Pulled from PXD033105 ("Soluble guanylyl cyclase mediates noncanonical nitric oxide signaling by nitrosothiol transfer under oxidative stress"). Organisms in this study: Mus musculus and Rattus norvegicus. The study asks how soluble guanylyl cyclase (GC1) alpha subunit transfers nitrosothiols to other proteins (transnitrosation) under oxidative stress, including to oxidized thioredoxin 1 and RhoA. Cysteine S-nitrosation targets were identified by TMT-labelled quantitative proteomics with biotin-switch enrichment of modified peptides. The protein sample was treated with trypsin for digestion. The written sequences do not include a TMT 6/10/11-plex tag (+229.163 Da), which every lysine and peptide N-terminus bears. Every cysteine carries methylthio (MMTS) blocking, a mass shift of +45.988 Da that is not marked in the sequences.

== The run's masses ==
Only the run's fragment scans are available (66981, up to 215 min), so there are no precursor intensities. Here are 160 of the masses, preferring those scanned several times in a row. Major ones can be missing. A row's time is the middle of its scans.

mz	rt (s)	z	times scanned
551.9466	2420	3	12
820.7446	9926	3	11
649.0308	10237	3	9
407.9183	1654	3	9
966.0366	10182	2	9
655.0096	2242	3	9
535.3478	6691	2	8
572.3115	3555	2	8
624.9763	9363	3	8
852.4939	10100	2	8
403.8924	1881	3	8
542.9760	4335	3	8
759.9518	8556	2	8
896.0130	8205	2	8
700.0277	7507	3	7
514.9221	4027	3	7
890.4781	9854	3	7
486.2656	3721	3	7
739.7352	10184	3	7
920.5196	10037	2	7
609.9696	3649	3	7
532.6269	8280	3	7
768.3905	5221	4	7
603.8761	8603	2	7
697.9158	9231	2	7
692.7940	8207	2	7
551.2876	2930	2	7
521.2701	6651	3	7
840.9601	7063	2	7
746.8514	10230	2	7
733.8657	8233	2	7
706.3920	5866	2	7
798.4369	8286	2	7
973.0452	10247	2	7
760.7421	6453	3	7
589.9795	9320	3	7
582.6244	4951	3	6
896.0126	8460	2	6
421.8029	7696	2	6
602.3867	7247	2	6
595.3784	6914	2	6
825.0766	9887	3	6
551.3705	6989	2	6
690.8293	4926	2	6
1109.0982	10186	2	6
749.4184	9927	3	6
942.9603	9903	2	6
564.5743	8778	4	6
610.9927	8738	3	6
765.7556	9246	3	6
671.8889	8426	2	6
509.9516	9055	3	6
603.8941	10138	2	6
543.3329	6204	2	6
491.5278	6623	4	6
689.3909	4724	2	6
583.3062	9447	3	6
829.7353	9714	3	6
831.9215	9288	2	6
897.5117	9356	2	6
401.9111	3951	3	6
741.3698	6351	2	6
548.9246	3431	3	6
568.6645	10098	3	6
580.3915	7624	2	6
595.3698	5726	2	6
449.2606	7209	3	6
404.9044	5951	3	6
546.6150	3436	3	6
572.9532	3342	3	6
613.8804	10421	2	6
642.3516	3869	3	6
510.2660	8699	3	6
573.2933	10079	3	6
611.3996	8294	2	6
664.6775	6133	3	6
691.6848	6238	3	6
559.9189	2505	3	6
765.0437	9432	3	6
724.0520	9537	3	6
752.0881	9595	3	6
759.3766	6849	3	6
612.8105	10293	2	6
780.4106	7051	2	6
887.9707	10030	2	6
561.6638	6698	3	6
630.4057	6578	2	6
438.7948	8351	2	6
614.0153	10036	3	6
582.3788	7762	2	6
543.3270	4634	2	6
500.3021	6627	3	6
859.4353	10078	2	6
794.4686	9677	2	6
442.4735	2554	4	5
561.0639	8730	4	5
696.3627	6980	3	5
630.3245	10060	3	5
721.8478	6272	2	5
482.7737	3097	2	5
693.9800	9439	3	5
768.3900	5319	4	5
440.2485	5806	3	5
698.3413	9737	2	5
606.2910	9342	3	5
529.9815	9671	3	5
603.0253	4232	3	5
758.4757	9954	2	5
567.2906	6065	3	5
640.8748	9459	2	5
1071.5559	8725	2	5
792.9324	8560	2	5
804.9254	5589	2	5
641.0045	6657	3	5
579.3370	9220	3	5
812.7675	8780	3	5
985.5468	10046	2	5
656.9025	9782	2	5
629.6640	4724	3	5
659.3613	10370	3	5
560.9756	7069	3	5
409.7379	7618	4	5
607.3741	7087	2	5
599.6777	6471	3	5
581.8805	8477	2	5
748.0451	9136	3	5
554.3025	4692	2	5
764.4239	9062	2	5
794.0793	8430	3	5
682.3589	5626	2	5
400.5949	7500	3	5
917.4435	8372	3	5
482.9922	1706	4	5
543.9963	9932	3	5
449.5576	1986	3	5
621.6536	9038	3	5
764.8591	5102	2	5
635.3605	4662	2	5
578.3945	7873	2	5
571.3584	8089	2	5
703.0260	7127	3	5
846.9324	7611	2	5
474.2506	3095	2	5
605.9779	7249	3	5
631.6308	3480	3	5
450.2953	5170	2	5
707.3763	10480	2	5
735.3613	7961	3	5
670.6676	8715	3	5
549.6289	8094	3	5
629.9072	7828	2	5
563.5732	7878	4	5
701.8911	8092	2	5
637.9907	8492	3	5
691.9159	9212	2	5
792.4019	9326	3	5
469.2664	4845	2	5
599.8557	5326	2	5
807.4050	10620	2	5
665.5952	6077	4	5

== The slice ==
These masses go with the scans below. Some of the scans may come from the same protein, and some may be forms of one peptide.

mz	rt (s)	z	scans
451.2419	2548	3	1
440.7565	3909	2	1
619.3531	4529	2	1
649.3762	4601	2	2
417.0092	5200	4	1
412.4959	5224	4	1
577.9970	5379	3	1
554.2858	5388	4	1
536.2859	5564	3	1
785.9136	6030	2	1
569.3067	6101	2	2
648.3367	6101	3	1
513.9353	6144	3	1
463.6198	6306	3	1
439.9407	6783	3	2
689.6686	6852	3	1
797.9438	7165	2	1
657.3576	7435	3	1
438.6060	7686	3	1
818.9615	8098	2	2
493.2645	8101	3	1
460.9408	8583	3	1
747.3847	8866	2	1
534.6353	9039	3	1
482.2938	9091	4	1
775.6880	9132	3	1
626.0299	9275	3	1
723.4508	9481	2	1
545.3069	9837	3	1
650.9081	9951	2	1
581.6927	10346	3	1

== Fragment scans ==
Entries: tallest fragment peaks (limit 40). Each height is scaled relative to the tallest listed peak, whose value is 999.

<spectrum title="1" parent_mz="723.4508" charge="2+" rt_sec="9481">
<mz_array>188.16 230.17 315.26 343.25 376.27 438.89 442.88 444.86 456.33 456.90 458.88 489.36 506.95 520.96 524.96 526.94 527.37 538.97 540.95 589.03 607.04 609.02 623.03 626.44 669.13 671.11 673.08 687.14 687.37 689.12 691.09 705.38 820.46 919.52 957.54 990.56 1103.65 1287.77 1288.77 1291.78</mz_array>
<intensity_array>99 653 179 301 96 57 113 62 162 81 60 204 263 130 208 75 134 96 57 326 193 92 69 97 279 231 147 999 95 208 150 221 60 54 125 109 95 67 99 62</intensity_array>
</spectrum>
Peptide: LIAVESDLK
Assignment confidence: 0.99
From: Collectin-12 (Colec12, Q4V885, Rattus norvegicus)
Ion assignments: 230.17 is intact tag | 315.26 is a1 | 343.25 is b1 | 376.27 is y1 | 456.33 is b2 | 489.36 is y2 | 527.37 is b3 | 626.44 is b4 | 820.46 is y5 | 919.52 is y6 | 957.54 is b7 | 990.56 is y7 | 1103.65 is y8

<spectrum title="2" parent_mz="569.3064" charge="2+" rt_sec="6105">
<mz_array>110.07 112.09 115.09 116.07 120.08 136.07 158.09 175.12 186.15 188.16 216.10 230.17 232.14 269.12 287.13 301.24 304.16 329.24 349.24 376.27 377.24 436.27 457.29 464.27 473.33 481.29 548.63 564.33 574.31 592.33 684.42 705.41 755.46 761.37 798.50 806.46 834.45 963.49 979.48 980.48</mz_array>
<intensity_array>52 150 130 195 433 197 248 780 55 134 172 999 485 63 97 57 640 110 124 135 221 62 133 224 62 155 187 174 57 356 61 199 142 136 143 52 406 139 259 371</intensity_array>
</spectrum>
Peptide: FSQLEER
Assignment confidence: 0.99
From: Collectin-12 (Colec12, Q4V885, Rattus norvegicus)
Ion assignments: 112.09 is imm R-NH3 | 120.08 is imm F | 158.09 is y1-NH3 | 175.12 is y1 | 216.10 is internal SQ | 230.17 is intact tag | 287.13 is y2-NH3 | 304.16 is y2 | 349.24 is a1 | 377.24 is b1 | 436.27 is a2 | 464.27 is b2 | 564.33 is a3 | 574.31 is b3-H2O | 592.33 is b3 | 705.41 is b4 | 761.37 is y6 | 806.46 is a5 | 834.45 is b5 | 963.49 is b6

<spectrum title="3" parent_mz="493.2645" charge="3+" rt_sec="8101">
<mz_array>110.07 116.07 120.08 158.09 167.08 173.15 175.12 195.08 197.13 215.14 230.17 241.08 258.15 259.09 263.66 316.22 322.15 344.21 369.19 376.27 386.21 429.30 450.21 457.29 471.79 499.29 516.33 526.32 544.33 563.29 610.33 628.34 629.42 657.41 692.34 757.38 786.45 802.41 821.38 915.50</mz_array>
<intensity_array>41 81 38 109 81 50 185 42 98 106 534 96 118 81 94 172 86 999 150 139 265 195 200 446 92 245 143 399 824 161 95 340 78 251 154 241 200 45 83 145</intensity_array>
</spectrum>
Peptide: NLSLEELQM(+15.99)R
Assignment confidence: 0.99
From: Serine/threonine-protein kinase 3 (Stk3, O54748, Rattus norvegicus)
Ion assignments: 158.09 is y1-NH3 | 175.12 is y1 | 230.17 is intact tag | 241.08 is internal EE-H2O | 258.15 is y2-CH4SO | 259.09 is internal EE | 316.22 is a1 | 322.15 is y2 | 344.21 is b1 | 386.21 is y3-CH4SO | 429.30 is a2 | 450.21 is y3 | 457.29 is b2 | 499.29 is y4-CH4SO | 516.33 is a3 | 526.32 is b3-H2O | 544.33 is b3 | 563.29 is y4 | 628.34 is y5-CH4SO | 629.42 is a4 | 657.41 is b4 | 692.34 is y5 | 757.38 is y6-CH4SO | 786.45 is b5 | 821.38 is y6 | 915.50 is b6

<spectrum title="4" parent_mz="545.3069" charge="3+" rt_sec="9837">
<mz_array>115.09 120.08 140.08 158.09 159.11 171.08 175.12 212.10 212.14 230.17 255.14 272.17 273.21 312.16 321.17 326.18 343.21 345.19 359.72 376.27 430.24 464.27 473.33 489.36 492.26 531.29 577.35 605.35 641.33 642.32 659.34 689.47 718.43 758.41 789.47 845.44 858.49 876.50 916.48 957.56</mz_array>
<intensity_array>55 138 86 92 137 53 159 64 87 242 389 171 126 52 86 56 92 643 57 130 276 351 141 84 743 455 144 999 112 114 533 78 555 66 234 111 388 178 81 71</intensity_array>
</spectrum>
Peptide: DFLLASVQTSAPR
Assignment confidence: 0.99
From: Synaptopodin-2 (Synpo2, D4A702, Rattus norvegicus)
Ion assignments: 120.08 is imm F | 158.09 is y1-NH3 | 175.12 is y1 | 230.17 is intact tag | 255.14 is y2-NH3 | 272.17 is y2 | 321.17 is y6-H2O²⁺ | 326.18 is y3-NH3 | 343.21 is y3 | 345.19 is b1 | 430.24 is y4 | 464.27 is a2 | 492.26 is b2 | 531.29 is y5 | 577.35 is a3 | 605.35 is b3 | 641.33 is y6-H2O | 642.32 is y6-NH3 | 659.34 is y6 | 718.43 is b4 | 758.41 is y7 | 789.47 is b5 | 845.44 is y8 | 858.49 is b6-H2O | 876.50 is b6 | 916.48 is y9 | 957.56 is b7-H2O

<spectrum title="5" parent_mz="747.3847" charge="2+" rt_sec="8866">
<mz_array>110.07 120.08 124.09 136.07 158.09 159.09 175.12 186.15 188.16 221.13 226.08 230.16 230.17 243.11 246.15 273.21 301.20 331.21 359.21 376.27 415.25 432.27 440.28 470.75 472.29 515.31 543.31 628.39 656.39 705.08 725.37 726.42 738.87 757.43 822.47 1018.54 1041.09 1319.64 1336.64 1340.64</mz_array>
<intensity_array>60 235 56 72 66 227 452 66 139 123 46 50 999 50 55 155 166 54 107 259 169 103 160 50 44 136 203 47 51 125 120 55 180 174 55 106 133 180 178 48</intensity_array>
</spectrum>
Peptide: ANQITFNWDR
Assignment confidence: 0.99
From: Kinase D-interacting substrate of 220 kDa (Kidins220, Q9EQG6, Rattus norvegicus)
Ion assignments: 120.08 is imm F | 158.09 is y1-NH3 | 159.09 is imm W | 175.12 is y1 | 230.17 is intact tag | 243.11 is internal NQ | 273.21 is a1 | 301.20 is b1 | 415.25 is b2 | 515.31 is a3 | 543.31 is b3 | 628.39 is a4 | 656.39 is b4 | 738.87 is prec-NH3²⁺ | 757.43 is b5 | 1018.54 is b7 | 1319.64 is b9

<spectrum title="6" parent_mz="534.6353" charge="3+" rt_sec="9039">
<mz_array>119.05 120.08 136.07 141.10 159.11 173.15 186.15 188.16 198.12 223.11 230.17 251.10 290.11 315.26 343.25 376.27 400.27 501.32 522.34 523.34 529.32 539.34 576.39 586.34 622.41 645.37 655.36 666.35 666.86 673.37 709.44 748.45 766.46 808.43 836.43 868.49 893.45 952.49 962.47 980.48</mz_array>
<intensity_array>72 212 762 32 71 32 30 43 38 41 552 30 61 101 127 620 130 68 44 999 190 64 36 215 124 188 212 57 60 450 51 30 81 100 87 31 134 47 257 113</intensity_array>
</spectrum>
Peptide: LGEGSYGSVFK
Assignment confidence: 0.99
From: Serine/threonine-protein kinase 3 (Stk3, O54748, Rattus norvegicus)
Ion assignments: 120.08 is imm F | 136.07 is imm Y | 223.11 is internal SY-CO | 230.17 is intact tag | 251.10 is internal SY | 315.26 is a1 | 343.25 is b1 | 376.27 is y1 | 400.27 is b2 | 501.32 is a3 | 523.34 is y2 | 529.32 is b3 | 586.34 is b4 | 622.41 is y3 | 645.37 is a5 | 655.36 is b5-H2O | 673.37 is b5 | 709.44 is y4 | 748.45 is y5-H2O | 766.46 is y5 | 808.43 is a6 | 836.43 is b6 | 893.45 is b7 | 952.49 is a8 | 962.47 is b8-H2O | 980.48 is b8

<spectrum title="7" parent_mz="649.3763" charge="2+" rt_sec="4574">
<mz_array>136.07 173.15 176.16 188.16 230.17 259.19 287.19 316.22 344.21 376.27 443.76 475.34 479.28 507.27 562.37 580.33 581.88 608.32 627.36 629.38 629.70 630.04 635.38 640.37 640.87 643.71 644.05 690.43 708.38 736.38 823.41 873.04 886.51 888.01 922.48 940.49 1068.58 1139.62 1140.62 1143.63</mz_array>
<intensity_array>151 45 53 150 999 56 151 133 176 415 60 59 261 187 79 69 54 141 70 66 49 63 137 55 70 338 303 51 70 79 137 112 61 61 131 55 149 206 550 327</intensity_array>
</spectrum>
Peptide: GGYTQSVK
Assignment confidence: 0.99
From: Kinase D-interacting substrate of 220 kDa (Kidins220, Q9EQG6, Rattus norvegicus)
Ion assignments: 136.07 is imm Y | 230.17 is intact tag | 259.19 is a1 | 287.19 is b1 | 316.22 is a2 | 344.21 is b2 | 376.27 is y1 | 475.34 is y2 | 479.28 is a3 | 507.27 is b3 | 562.37 is y3 | 580.33 is a4 | 608.32 is b4 | 640.37 is prec-H2O²⁺ | 640.87 is prec-NH3²⁺ | 690.43 is y4 | 708.38 is a5 | 736.38 is b5 | 823.41 is b6 | 922.48 is b7

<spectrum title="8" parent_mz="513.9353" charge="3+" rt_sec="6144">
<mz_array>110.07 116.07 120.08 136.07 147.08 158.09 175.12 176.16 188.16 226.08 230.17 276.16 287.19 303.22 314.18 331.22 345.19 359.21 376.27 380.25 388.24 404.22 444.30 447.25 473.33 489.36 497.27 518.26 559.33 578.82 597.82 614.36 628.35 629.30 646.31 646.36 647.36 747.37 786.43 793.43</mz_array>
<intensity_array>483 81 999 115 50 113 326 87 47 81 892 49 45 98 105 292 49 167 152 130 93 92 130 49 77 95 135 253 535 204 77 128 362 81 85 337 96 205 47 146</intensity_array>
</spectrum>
Peptide: TIDSFTQNQTR
Assignment confidence: 0.99
From: Kinase D-interacting substrate of 220 kDa (Kidins220, Q9EQG6, Rattus norvegicus)
Ion assignments: 120.08 is imm F | 158.09 is y1-NH3 | 175.12 is y1 | 230.17 is intact tag | 276.16 is y2 | 303.22 is a1 | 331.22 is b1 | 404.22 is y3 | 444.30 is b2 | 518.26 is y4 | 559.33 is b3 | 629.30 is y5-NH3 | 747.37 is y6 | 793.43 is b5

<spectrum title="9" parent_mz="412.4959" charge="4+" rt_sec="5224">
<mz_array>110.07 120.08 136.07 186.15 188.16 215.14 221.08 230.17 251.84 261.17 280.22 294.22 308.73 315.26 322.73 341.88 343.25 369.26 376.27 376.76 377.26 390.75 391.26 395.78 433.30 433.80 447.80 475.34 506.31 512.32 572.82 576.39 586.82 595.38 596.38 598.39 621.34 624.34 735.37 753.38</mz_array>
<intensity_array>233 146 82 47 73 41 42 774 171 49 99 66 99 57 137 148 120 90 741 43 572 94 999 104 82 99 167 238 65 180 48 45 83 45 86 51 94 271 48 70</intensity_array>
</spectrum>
Peptide: KGHLECVK
Assignment confidence: 0.99
From: Kinase D-interacting substrate of 220 kDa (Kidins220, Q9EQG6, Rattus norvegicus)
Ion assignments: 110.07 is imm H | 230.17 is intact tag | 261.17 is b3³⁺ | 294.22 is b1²⁺ | 322.73 is b2²⁺ | 341.88 is b5³⁺ | 376.27 is y1 | 391.26 is b3²⁺ | 447.80 is b4²⁺ | 475.34 is y2 | 512.32 is b5²⁺ | 586.82 is b6²⁺ | 624.34 is y3 | 735.37 is y4-H2O | 753.38 is y4

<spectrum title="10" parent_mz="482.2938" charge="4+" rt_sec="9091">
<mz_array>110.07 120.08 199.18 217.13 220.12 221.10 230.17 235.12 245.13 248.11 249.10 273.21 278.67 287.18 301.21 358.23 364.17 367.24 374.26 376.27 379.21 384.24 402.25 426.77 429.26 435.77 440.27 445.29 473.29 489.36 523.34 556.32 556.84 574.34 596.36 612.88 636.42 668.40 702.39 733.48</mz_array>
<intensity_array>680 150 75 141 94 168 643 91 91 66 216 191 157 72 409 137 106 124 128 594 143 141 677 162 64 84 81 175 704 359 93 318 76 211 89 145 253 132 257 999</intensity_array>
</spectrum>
Peptide: ATATQLLQHPFIK
Assignment confidence: 0.99
From: Serine/threonine-protein kinase 3 (Stk3, O54748, Rattus norvegicus)
Ion assignments: 110.07 is imm H | 120.08 is imm F | 217.13 is internal PF-CO | 230.17 is intact tag | 235.12 is internal HP | 245.13 is internal PF | 273.21 is a1 | 301.21 is b1 | 367.24 is y4²⁺ | 374.26 is a2 | 376.27 is y1 | 379.21 is internal LQH | 384.24 is b2-H2O | 402.25 is b2 | 435.77 is y5²⁺ | 445.29 is a3 | 473.29 is b3 | 489.36 is y2 | 556.32 is b4-H2O | 574.34 is b4 | 612.88 is y8²⁺ | 636.42 is y3 | 668.40 is y9-NH3²⁺ | 702.39 is b5 | 733.48 is y4

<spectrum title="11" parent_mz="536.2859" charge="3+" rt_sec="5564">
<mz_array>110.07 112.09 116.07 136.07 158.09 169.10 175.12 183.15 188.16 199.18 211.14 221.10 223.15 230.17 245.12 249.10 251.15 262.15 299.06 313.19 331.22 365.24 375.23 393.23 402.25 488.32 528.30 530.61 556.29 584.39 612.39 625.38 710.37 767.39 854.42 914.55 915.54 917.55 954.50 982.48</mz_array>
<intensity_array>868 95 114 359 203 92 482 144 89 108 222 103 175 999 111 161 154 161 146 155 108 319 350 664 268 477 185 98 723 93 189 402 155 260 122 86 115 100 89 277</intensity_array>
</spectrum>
Peptide: YYPGGSQHLISR
Assignment confidence: 0.99
From: Kinase D-interacting substrate of 220 kDa (Kidins220, Q9EQG6, Rattus norvegicus)
Ion assignments: 110.07 is imm H | 112.09 is imm R-NH3 | 136.07 is imm Y | 158.09 is y1-NH3 | 175.12 is y1 | 223.15 is internal HL-CO | 230.17 is intact tag | 245.12 is y2-NH3 | 251.15 is internal HL | 262.15 is y2 | 313.19 is y5²⁺ | 365.24 is a1 | 375.23 is y3 | 393.23 is b1 | 488.32 is y4 | 528.30 is a2 | 530.61 is prec-NH3³⁺ | 556.29 is b2 | 625.38 is y5 | 710.37 is b4 | 767.39 is b5 | 854.42 is b6 | 954.50 is y9 | 982.48 is b7

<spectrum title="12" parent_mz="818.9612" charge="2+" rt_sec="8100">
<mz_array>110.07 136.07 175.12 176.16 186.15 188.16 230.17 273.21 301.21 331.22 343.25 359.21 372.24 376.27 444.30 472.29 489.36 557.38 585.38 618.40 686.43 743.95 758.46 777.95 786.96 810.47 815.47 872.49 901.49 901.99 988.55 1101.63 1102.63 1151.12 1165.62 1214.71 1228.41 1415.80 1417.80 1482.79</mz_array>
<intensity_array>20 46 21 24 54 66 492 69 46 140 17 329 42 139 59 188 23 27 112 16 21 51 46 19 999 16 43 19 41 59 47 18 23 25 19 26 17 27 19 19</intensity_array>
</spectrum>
Peptide: ELITEGM(+15.99)EIK
Assignment confidence: 0.99
From: Serine/threonine-protein kinase 3 (Stk3, O54748, Rattus norvegicus)
Ion assignments: 230.17 is intact tag | 331.22 is a1 | 359.21 is b1 | 376.27 is y1 | 444.30 is a2 | 472.29 is b2 | 489.36 is y2 | 557.38 is a3 | 585.38 is b3 | 618.40 is y3 | 686.43 is b4 | 758.46 is y5-CH4SO | 786.96 is prec-CH4SO²⁺ | 815.47 is b5 | 872.49 is b6 | 988.55 is y7-CH4SO | 1101.63 is y8-CH4SO | 1102.63 is y8-CH4SO+i | 1165.62 is y8 | 1214.71 is y9-CH4SO

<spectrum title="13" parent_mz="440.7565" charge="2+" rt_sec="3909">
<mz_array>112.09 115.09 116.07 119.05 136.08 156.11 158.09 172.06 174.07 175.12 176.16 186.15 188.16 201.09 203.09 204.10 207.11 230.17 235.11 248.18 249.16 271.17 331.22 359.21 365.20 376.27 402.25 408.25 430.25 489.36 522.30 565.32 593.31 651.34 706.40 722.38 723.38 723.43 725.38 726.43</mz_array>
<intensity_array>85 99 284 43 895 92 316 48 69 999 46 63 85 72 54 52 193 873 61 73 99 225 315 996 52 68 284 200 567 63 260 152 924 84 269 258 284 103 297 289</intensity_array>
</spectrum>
Peptide: no reliable match

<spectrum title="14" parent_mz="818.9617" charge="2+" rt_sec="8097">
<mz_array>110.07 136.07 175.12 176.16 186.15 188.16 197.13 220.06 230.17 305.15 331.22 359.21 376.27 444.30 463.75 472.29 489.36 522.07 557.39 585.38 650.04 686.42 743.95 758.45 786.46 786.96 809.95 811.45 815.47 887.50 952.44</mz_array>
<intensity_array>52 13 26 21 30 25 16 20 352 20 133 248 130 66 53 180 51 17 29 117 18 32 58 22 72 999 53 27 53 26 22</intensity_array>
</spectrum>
Same precursor as scan 12 and at about the same time. Recurring here: that scan's b1, b2, b3, b4, b5, y1 and y2.
Peptide: ELITEGM(+15.99)EIK
Assignment confidence: 0.99
From: Serine/threonine-protein kinase 3 (Stk3, O54748, Rattus norvegicus)
Ion assignments: 230.17 is intact tag | 331.22 is a1 | 359.21 is b1 | 376.27 is y1 | 444.30 is a2 | 472.29 is b2 | 489.36 is y2 | 557.39 is a3 | 585.38 is b3 | 686.42 is b4 | 758.45 is y5-CH4SO | 786.96 is prec-CH4SO²⁺ | 809.95 is prec-H2O²⁺ | 815.47 is b5 | 887.50 is y6-CH4SO

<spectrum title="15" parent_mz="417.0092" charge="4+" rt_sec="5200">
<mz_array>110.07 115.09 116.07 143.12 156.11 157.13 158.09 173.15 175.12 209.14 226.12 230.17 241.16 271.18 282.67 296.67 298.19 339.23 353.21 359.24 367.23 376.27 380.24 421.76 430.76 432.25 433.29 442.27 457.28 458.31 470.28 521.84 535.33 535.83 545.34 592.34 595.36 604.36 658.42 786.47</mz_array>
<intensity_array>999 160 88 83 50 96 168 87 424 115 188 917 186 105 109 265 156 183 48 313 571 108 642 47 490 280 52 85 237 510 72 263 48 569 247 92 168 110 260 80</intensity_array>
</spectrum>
Peptide: KGDTPLHVAIR
Assignment confidence: 0.99
From: Kinase D-interacting substrate of 220 kDa (Kidins220, Q9EQG6, Rattus norvegicus)
Ion assignments: 110.07 is imm H | 158.09 is y1-NH3 | 175.12 is y1 | 230.17 is intact tag | 271.18 is y2-NH3 | 298.19 is y5²⁺ | 359.24 is y3 | 380.24 is b3²⁺ | 421.76 is b4-H2O²⁺ | 430.76 is b4²⁺ | 458.31 is y4 | 470.28 is b5-H2O²⁺ | 535.83 is b6²⁺ | 595.36 is y5 | 604.36 is b7²⁺
Probably mixed in: HPQLLSGIR, charge 3, m/z 417.26; its peaks: 432.25 is y4 | 545.34 is y5 | 592.34 is b3 | 658.42 is y6 | 786.47 is y7

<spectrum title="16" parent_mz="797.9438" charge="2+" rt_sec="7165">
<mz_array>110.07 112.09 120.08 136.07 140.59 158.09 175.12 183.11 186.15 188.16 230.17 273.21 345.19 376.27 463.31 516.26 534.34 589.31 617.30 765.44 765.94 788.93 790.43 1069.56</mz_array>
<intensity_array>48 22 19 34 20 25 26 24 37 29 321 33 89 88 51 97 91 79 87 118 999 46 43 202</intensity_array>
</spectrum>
Peptide: DGNTALM(+15.99)IASK
Assignment confidence: 0.99
From: Kinase D-interacting substrate of 220 kDa (Kidins220, Q9EQG6, Rattus norvegicus)
Ion assignments: 230.17 is intact tag | 345.19 is b1 | 376.27 is y1 | 463.31 is y2 | 516.26 is b3 | 534.34 is y3 | 589.31 is a4 | 617.30 is b4 | 765.94 is prec-CH4SO²⁺ | 788.93 is prec-H2O²⁺

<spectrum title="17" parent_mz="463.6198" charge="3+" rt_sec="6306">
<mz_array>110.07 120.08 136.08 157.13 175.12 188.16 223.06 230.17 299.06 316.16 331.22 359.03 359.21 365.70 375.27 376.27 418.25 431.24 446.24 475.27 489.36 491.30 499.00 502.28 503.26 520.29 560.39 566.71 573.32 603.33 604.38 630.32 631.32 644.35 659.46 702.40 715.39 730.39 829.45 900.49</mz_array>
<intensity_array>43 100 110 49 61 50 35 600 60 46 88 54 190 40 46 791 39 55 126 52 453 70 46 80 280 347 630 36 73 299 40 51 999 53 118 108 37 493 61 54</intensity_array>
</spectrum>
Peptide: ESGQVVAIK
Assignment confidence: 0.99
From: Serine/threonine-protein kinase 3 (Stk3, O54748, Rattus norvegicus)
Ion assignments: 230.17 is intact tag | 331.22 is a1 | 359.21 is b1 | 376.27 is y1 | 418.25 is a2 | 446.24 is b2 | 475.27 is a3 | 489.36 is y2 | 503.26 is b3 | 560.39 is y3 | 603.33 is a4 | 631.32 is b4 | 659.46 is y4 | 702.40 is a5 | 730.39 is b5 | 829.45 is b6 | 900.49 is b7

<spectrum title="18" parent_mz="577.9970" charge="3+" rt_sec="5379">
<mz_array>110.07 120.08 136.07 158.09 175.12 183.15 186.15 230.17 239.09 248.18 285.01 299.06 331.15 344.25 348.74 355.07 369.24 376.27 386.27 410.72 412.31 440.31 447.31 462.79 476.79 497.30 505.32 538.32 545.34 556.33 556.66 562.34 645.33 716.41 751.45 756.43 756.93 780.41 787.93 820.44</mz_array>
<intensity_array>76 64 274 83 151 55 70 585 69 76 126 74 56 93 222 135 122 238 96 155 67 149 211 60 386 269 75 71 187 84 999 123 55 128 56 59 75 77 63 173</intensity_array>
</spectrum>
Peptide: RQPILDAM(+15.99)DAK
Assignment confidence: 0.99
From: Serine/threonine-protein kinase 3 (Stk3, O54748, Rattus norvegicus)
Ion assignments: 230.17 is intact tag | 376.27 is y1 | 386.27 is b1 | 447.31 is y2 | 476.79 is b6²⁺ | 497.30 is b2-NH3 | 556.66 is prec-CH4SO³⁺ | 562.34 is y3 | 716.41 is y5-CH4SO | 780.41 is y5

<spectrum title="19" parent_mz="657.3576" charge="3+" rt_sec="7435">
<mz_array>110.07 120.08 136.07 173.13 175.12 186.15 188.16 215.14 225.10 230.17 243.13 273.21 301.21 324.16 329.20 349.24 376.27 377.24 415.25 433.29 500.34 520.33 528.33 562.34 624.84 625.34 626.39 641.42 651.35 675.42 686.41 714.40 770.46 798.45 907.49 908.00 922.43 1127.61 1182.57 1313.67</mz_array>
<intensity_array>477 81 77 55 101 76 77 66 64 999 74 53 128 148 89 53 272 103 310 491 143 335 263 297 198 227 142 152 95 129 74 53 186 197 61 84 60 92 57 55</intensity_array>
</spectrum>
Peptide: ANLIELEDEGHSGK
Assignment confidence: 0.99
From: Kinase D-interacting substrate of 220 kDa (Kidins220, Q9EQG6, Rattus norvegicus)
Ion assignments: 110.07 is imm H | 215.14 is internal IE-CO | 225.10 is internal HS | 230.17 is intact tag | 243.13 is internal IE | 273.21 is a1 | 301.21 is b1 | 329.20 is y4²⁺ | 376.27 is y1 | 415.25 is b2 | 433.29 is y2 | 500.34 is a3 | 520.33 is y3 | 528.33 is b3 | 641.42 is b4 | 651.35 is prec-H2O³⁺ | 714.40 is y5 | 770.46 is b5 | 1127.61 is b8 | 1313.67 is b10

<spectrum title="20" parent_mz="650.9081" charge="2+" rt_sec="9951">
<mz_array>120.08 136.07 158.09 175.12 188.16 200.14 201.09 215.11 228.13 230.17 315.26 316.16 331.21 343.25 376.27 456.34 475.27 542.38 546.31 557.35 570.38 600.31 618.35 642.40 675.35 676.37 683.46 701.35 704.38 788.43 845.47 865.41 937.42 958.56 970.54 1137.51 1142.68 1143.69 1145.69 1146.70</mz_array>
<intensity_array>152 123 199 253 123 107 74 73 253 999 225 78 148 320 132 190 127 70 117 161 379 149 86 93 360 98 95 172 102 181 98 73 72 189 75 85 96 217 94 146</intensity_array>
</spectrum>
Peptide: LLNIVSVTGR
Assignment confidence: 0.99
From: Kinase D-interacting substrate of 220 kDa (Kidins220, Q9EQG6, Rattus norvegicus)
Ion assignments: 158.09 is y1-NH3 | 175.12 is y1 | 215.11 is y2-NH3 | 230.17 is intact tag | 315.26 is a1 | 316.16 is y3-NH3 | 343.25 is b1 | 456.34 is b2 | 542.38 is a3 | 570.38 is b3 | 618.35 is y6 | 642.40 is prec-NH3²⁺ | 683.46 is b4 | 845.47 is y8 | 958.56 is y9

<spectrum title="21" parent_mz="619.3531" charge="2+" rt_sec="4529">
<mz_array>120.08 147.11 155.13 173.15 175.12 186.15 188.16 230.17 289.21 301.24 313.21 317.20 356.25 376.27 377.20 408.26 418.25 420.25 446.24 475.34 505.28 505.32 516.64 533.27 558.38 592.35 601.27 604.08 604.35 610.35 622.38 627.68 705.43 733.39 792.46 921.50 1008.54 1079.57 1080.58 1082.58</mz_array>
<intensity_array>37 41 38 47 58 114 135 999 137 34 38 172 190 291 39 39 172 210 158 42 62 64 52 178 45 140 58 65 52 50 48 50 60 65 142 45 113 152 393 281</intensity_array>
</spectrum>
Peptide: SESLSEK
Assignment confidence: 0.99
From: Synaptopodin-2 (Synpo2, D4A702, Rattus norvegicus) (or a close relative)
Ion assignments: 230.17 is intact tag | 289.21 is a1 | 317.20 is b1 | 376.27 is y1 | 418.25 is a2 | 446.24 is b2 | 505.28 is a3 | 505.32 is y2 | 533.27 is b3 | 592.35 is y3 | 610.35 is prec-H2O²⁺ | 705.43 is y4 | 733.39 is b5 | 792.46 is y5 | 921.50 is y6

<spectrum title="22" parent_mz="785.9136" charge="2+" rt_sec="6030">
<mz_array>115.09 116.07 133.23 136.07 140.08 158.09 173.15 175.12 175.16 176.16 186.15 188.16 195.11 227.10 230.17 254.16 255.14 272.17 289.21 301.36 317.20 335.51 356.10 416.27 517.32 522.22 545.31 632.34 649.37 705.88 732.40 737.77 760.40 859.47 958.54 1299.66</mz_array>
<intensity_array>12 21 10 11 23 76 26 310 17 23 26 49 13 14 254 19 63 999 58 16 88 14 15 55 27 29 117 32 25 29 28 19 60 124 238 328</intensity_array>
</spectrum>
Peptide: SVESQVVPEDPR
Assignment confidence: 0.99
From: Kinase D-interacting substrate of 220 kDa (Kidins220, Q9EQG6, Rattus norvegicus)
Ion assignments: 158.09 is y1-NH3 | 175.12 is y1 | 227.10 is internal PE | 230.17 is intact tag | 254.16 is y2-H2O | 255.14 is y2-NH3 | 272.17 is y2 | 289.21 is a1 | 317.20 is b1 | 416.27 is b2 | 517.32 is a3 | 545.31 is b3 | 632.34 is b4 | 732.40 is a5 | 760.40 is b5 | 859.47 is b6 | 958.54 is b7 | 1299.66 is b10

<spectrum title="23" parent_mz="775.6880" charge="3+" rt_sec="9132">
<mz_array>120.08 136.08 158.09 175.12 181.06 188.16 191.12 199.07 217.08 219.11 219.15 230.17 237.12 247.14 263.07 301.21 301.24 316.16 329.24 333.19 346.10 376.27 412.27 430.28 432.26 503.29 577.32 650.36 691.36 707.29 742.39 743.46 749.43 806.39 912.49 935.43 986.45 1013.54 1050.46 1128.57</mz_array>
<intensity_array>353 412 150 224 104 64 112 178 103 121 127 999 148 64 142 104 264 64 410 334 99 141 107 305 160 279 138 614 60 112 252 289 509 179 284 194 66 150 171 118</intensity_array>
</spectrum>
Peptide: VTM(+15.99)NDEDM(+15.99)DTYVFAVGTR
Assignment confidence: 0.99
From: PAT complex subunit CCDC47 (Ccdc47, Q5U2X6, Rattus norvegicus)
Ion assignments: 120.08 is imm F | 136.08 is imm Y | 158.09 is y1-NH3 | 175.12 is y1 | 191.12 is internal FA-CO | 199.07 is internal DT-H2O | 217.08 is internal DT | 219.11 is internal FA | 219.15 is internal VF-CO | 230.17 is intact tag | 247.14 is internal VF | 263.07 is internal DM(+15.99) | 301.24 is a1 | 316.16 is y3-NH3 | 329.24 is b1 | 333.19 is y3 | 412.27 is b2-H2O | 430.28 is b2 | 432.26 is y4 | 503.29 is y5 | 577.32 is b3 | 650.36 is y6 | 691.36 is b4 | 742.39 is b5-CH4SO | 749.43 is y7 | 806.39 is b5 | 912.49 is y8 | 935.43 is b6 | 986.45 is b7-CH4SO | 1013.54 is y9 | 1050.46 is b7 | 1128.57 is y10

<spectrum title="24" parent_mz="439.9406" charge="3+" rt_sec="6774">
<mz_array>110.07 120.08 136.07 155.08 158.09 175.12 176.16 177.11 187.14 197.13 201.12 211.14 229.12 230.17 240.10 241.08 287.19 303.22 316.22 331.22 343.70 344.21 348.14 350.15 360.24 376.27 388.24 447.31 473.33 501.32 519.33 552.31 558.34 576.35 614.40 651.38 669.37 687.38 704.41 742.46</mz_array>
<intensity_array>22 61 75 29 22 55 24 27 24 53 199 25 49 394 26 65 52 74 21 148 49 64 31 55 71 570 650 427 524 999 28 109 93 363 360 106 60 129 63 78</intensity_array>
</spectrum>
Peptide: TGILQEAK
Assignment confidence: 0.99
From: Synaptopodin-2 (Synpo2, D4A702, Rattus norvegicus)
Ion assignments: 230.17 is intact tag | 303.22 is a1 | 331.22 is b1 | 343.70 is y4-H2O²⁺ | 360.24 is a2 | 376.27 is y1 | 388.24 is b2 | 447.31 is y2 | 473.33 is a3 | 501.32 is b3 | 558.34 is y3-H2O | 576.35 is y3 | 614.40 is b4 | 687.38 is y4-NH3 | 704.41 is y4 | 742.46 is b5

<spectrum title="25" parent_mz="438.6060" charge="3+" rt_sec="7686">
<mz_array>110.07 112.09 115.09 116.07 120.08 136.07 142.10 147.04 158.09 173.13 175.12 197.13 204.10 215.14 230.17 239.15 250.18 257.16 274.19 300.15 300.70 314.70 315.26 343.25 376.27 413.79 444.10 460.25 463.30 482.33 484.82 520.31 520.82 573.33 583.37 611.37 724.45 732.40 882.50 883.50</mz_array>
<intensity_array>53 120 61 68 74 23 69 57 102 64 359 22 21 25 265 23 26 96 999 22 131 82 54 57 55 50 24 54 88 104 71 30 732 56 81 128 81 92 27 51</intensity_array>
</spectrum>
Peptide: LREIIADVR
Assignment confidence: 0.99
From: Kinase D-interacting substrate of 220 kDa (Kidins220, Q9EQG6, Rattus norvegicus)
Ion assignments: 112.09 is imm R-NH3 | 158.09 is y1-NH3 | 175.12 is y1 | 230.17 is intact tag | 250.18 is b2²⁺ | 257.16 is y2-NH3 | 274.19 is y2 | 300.15 is internal IAD | 314.70 is b3²⁺ | 315.26 is a1 | 343.25 is b1 | 460.25 is y4 | 463.30 is b6²⁺ | 482.33 is b2-NH3 | 520.82 is b7²⁺ | 573.33 is y5 | 611.37 is b3-NH3 | 724.45 is b4-NH3

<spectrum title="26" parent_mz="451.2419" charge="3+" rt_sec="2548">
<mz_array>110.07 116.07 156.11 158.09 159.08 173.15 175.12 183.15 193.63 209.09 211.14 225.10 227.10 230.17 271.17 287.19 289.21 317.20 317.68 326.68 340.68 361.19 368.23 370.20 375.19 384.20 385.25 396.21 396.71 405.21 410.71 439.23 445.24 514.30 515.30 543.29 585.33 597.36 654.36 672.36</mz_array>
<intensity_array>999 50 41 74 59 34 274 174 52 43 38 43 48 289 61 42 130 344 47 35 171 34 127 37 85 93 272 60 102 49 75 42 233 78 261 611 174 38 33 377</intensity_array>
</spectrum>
Peptide: SPEHSAEPIR
Assignment confidence: 0.99
From: Kinase D-interacting substrate of 220 kDa (Kidins220, Q9EQG6, Rattus norvegicus)
Ion assignments: 110.07 is imm H | 158.09 is y1-NH3 | 159.08 is internal SA | 175.12 is y1 | 183.15 is internal PI-CO | 209.09 is internal PE-H2O | 211.14 is internal PI | 225.10 is internal HS | 227.10 is internal PE | 230.17 is intact tag | 271.17 is y2-NH3 | 289.21 is a1 | 317.20 is b1 | 340.68 is b4²⁺ | 368.23 is y3-NH3 | 375.19 is b5-H2O²⁺ | 384.20 is b5²⁺ | 385.25 is y3 | 396.21 is y7-H2O²⁺ | 405.21 is y7²⁺ | 410.71 is b6-H2O²⁺ | 445.24 is prec-H2O³⁺ | 514.30 is y4 | 515.30 is a3 | 543.29 is b3 | 585.33 is y5 | 654.36 is y6-H2O | 672.36 is y6

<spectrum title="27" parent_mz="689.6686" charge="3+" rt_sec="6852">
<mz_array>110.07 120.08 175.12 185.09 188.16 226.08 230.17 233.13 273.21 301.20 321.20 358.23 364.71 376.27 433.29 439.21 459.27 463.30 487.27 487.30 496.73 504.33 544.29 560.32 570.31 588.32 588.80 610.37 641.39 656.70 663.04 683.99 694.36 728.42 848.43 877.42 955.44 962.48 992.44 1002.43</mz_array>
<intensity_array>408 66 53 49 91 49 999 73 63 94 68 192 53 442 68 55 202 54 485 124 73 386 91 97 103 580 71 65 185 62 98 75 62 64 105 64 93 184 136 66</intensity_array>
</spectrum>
Peptide: AGETPYNIDCSHQK
Assignment confidence: 0.99
From: Kinase D-interacting substrate of 220 kDa (Kidins220, Q9EQG6, Rattus norvegicus)
Ion assignments: 110.07 is imm H | 230.17 is intact tag | 273.21 is a1 | 301.20 is b1 | 321.20 is y3²⁺ | 358.23 is b2 | 364.71 is y4²⁺ | 376.27 is y1 | 439.21 is y5²⁺ | 459.27 is a3 | 487.27 is b3 | 487.30 is y2-NH3 | 496.73 is y6²⁺ | 504.33 is y2 | 560.32 is a4 | 570.31 is b4-H2O | 588.32 is b4 | 641.39 is y3 | 683.99 is prec-NH3³⁺ | 728.42 is y4 | 848.43 is b6 | 877.42 is y5 | 962.48 is b7 | 992.44 is y6

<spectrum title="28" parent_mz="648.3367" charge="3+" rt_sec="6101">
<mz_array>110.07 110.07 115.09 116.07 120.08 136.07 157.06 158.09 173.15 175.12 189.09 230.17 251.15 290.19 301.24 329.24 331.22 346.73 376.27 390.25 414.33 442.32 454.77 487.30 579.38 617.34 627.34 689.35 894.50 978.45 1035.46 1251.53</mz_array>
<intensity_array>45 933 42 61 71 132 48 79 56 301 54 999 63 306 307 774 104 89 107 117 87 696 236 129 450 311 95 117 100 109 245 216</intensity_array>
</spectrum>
Peptide: VIHLSEGSSDSDQAIR
Assignment confidence: 0.99
From: Protein FAM234A (Fam234a, Q5M7W6, Rattus norvegicus)
Ion assignments: 110.07 is imm H | 158.09 is y1-NH3 | 175.12 is y1 | 230.17 is intact tag | 251.15 is internal IH | 290.19 is b3²⁺ | 301.24 is a1 | 329.24 is b1 | 346.73 is b4²⁺ | 390.25 is b5²⁺ | 414.33 is a2 | 442.32 is b2 | 454.77 is b6²⁺ | 487.30 is y4 | 579.38 is b3 | 689.35 is y6 | 1035.46 is y10 | 1251.53 is y12

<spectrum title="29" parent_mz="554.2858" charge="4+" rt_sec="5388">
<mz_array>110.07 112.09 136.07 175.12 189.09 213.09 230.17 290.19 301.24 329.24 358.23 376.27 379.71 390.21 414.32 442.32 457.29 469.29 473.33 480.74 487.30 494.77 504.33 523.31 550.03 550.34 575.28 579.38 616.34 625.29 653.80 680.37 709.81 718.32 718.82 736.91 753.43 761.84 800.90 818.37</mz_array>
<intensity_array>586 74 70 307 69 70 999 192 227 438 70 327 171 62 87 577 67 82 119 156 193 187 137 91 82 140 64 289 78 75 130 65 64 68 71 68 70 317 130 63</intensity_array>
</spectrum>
Compared with scan 28, this peptide measures about 271.13 Da heavier. The peaks in common include scan 28's b1, b2, b3, b3²⁺ and y1.
Peptide: VIHLSEGSSDSDQAIRDR
Assignment confidence: 0.99
From: Protein FAM234A (Fam234a, Q5M7W6, Rattus norvegicus)
Ion assignments: 110.07 is imm H | 112.09 is imm R-NH3 | 175.12 is y1 | 230.17 is intact tag | 290.19 is b3²⁺ | 301.24 is a1 | 329.24 is b1 | 379.71 is y6²⁺ | 414.32 is a2 | 442.32 is b2 | 480.74 is y8²⁺ | 550.03 is prec-NH3⁴⁺ | 579.38 is b3 | 625.29 is y11²⁺ | 653.80 is y12²⁺ | 718.32 is y13²⁺ | 718.82 is y13²⁺+i | 761.84 is y14²⁺ | 818.37 is y15²⁺

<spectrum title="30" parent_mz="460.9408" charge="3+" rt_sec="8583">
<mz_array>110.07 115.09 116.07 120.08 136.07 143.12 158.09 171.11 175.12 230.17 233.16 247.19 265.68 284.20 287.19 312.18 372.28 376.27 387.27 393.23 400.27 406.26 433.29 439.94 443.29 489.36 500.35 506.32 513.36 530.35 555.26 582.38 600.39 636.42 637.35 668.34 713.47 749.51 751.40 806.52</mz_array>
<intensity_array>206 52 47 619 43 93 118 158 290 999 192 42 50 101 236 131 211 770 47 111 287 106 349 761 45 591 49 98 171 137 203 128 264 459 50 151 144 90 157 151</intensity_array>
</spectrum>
Peptide: YLMNVPGK picked at isotope +1
Assignment confidence: 0.99
From: Protein FAM234A (Fam234a, Q5M7W6, Rattus norvegicus)
Ion assignments: 136.07 is imm Y | 230.17 is intact tag | 265.68 is y3²⁺ | 376.27 is y1 | 393.23 is b1 | 433.29 is y2 | 506.32 is b2 | 530.35 is y3 | 637.35 is b3 | 751.40 is b4

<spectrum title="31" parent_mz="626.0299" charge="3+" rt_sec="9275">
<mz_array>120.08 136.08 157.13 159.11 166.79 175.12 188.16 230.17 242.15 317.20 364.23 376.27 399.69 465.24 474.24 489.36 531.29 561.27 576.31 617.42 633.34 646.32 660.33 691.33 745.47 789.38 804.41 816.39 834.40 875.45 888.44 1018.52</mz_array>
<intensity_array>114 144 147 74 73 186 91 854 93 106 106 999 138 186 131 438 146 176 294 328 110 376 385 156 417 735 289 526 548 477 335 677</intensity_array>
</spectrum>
Peptide: SVDDTSLAIQQIK
Assignment confidence: 0.99
From: Collectin-12 (Colec12, Q4V885, Rattus norvegicus)
Ion assignments: 230.17 is intact tag | 242.15 is internal IQ | 317.20 is b1 | 376.27 is y1 | 489.36 is y2 | 531.29 is b3 | 617.42 is y3 | 646.32 is b4 | 745.47 is y4 | 816.39 is b6-H2O | 834.40 is b6 | 1018.52 is b8

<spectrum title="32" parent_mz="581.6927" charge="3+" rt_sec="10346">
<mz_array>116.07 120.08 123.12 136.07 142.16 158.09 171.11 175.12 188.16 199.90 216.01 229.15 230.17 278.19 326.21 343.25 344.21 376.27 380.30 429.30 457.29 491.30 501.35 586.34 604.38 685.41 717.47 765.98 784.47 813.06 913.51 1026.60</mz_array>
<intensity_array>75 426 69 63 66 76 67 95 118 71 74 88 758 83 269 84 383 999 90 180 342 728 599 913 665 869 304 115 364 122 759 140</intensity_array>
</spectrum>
Peptide: NIEVVELLLDK
Assignment confidence: 0.99
From: Kinase D-interacting substrate of 220 kDa (Kidins220, Q9EQG6, Rattus norvegicus)
Ion assignments: 230.17 is intact tag | 344.21 is b1 | 376.27 is y1 | 429.30 is a2 | 457.29 is b2 | 491.30 is y2 | 586.34 is b3 | 604.38 is y3 | 685.41 is b4 | 717.47 is y4 | 784.47 is b5 | 913.51 is b6 | 1026.60 is b7

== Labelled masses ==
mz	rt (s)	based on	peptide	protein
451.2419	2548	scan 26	SPEHSAEPIR	Kidins220
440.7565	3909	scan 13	unassigned	-
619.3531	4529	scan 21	SESLSEK	Synpo2 (or a close relative)
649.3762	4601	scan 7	GGYTQSVK	Kidins220
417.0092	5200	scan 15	KGDTPLHVAIR	Kidins220
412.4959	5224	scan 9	KGHLECVK	Kidins220
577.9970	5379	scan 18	RQPILDAM(+15.99)DAK	Stk3
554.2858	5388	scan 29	VIHLSEGSSDSDQAIRDR	Fam234a
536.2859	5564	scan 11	YYPGGSQHLISR	Kidins220
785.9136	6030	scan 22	SVESQVVPEDPR	Kidins220
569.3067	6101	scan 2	FSQLEER	Colec12
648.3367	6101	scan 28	VIHLSEGSSDSDQAIR	Fam234a
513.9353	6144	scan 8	TIDSFTQNQTR	Kidins220
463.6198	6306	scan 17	ESGQVVAIK	Stk3
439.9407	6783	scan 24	TGILQEAK	Synpo2
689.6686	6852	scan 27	AGETPYNIDCSHQK	Kidins220
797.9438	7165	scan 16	DGNTALM(+15.99)IASK	Kidins220
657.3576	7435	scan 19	ANLIELEDEGHSGK	Kidins220
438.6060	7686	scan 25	LREIIADVR	Kidins220
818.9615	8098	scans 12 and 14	ELITEGM(+15.99)EIK	Stk3
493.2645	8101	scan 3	NLSLEELQM(+15.99)R	Stk3
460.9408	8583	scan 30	YLMNVPGK picked at isotope +1	Fam234a
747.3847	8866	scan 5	ANQITFNWDR	Kidins220
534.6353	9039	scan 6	LGEGSYGSVFK	Stk3
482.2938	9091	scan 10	ATATQLLQHPFIK	Stk3
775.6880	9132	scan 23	VTM(+15.99)NDEDM(+15.99)DTYVFAVGTR	Ccdc47
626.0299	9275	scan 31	SVDDTSLAIQQIK	Colec12
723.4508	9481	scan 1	LIAVESDLK	Colec12
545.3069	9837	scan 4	DFLLASVQTSAPR	Synpo2
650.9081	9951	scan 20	LLNIVSVTGR	Kidins220
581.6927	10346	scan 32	NIEVVELLLDK	Kidins220

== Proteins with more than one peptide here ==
- Scans 1, 2 and 31: 3 peptides of Collectin-12 (Colec12, Q4V885, Rattus norvegicus). These scans cover residues 83-91, 226-238 and 329-335 of its 742 residues.
- Scans 3, 6, 10, 12, 14, 17 and 18: 6 peptides of Serine/threonine-protein kinase 3 (Stk3, O54748, Rattus norvegicus). These scans cover residues 33-43, 48-56, 267-279, 289-298, 442-451 and 474-484 of its 491 residues.
- Scans 4, 21 and 24: 3 peptides of Synaptopodin-2 (Synpo2, D4A702, Rattus norvegicus). These scans cover residues 130-142, 355-361 and 676-683 of its 1262 residues. 1 of the peptides could also come from a close relative.
- Scans 5, 7, 8, 9, 11, 15, 16, 19, 20, 22, 25, 26, 27 and 32: 14 peptides of Kinase D-interacting substrate of 220 kDa (Kidins220, Q9EQG6, Rattus norvegicus). These scans cover residues 180-187, 213-220, 235-245, 347-357, 367-377, 403-416, 758-768, 942-951, 955-964, 1058-1066, 1150-1161, 1270-1281, 1547-1556 and 1604-1617 of its 1762 residues.
- Scans 28, 29 and 30: 3 peptides of Protein FAM234A (Fam234a, Q5M7W6, Rattus norvegicus). These scans cover residues 330-337 and 525-542 of its 552 residues.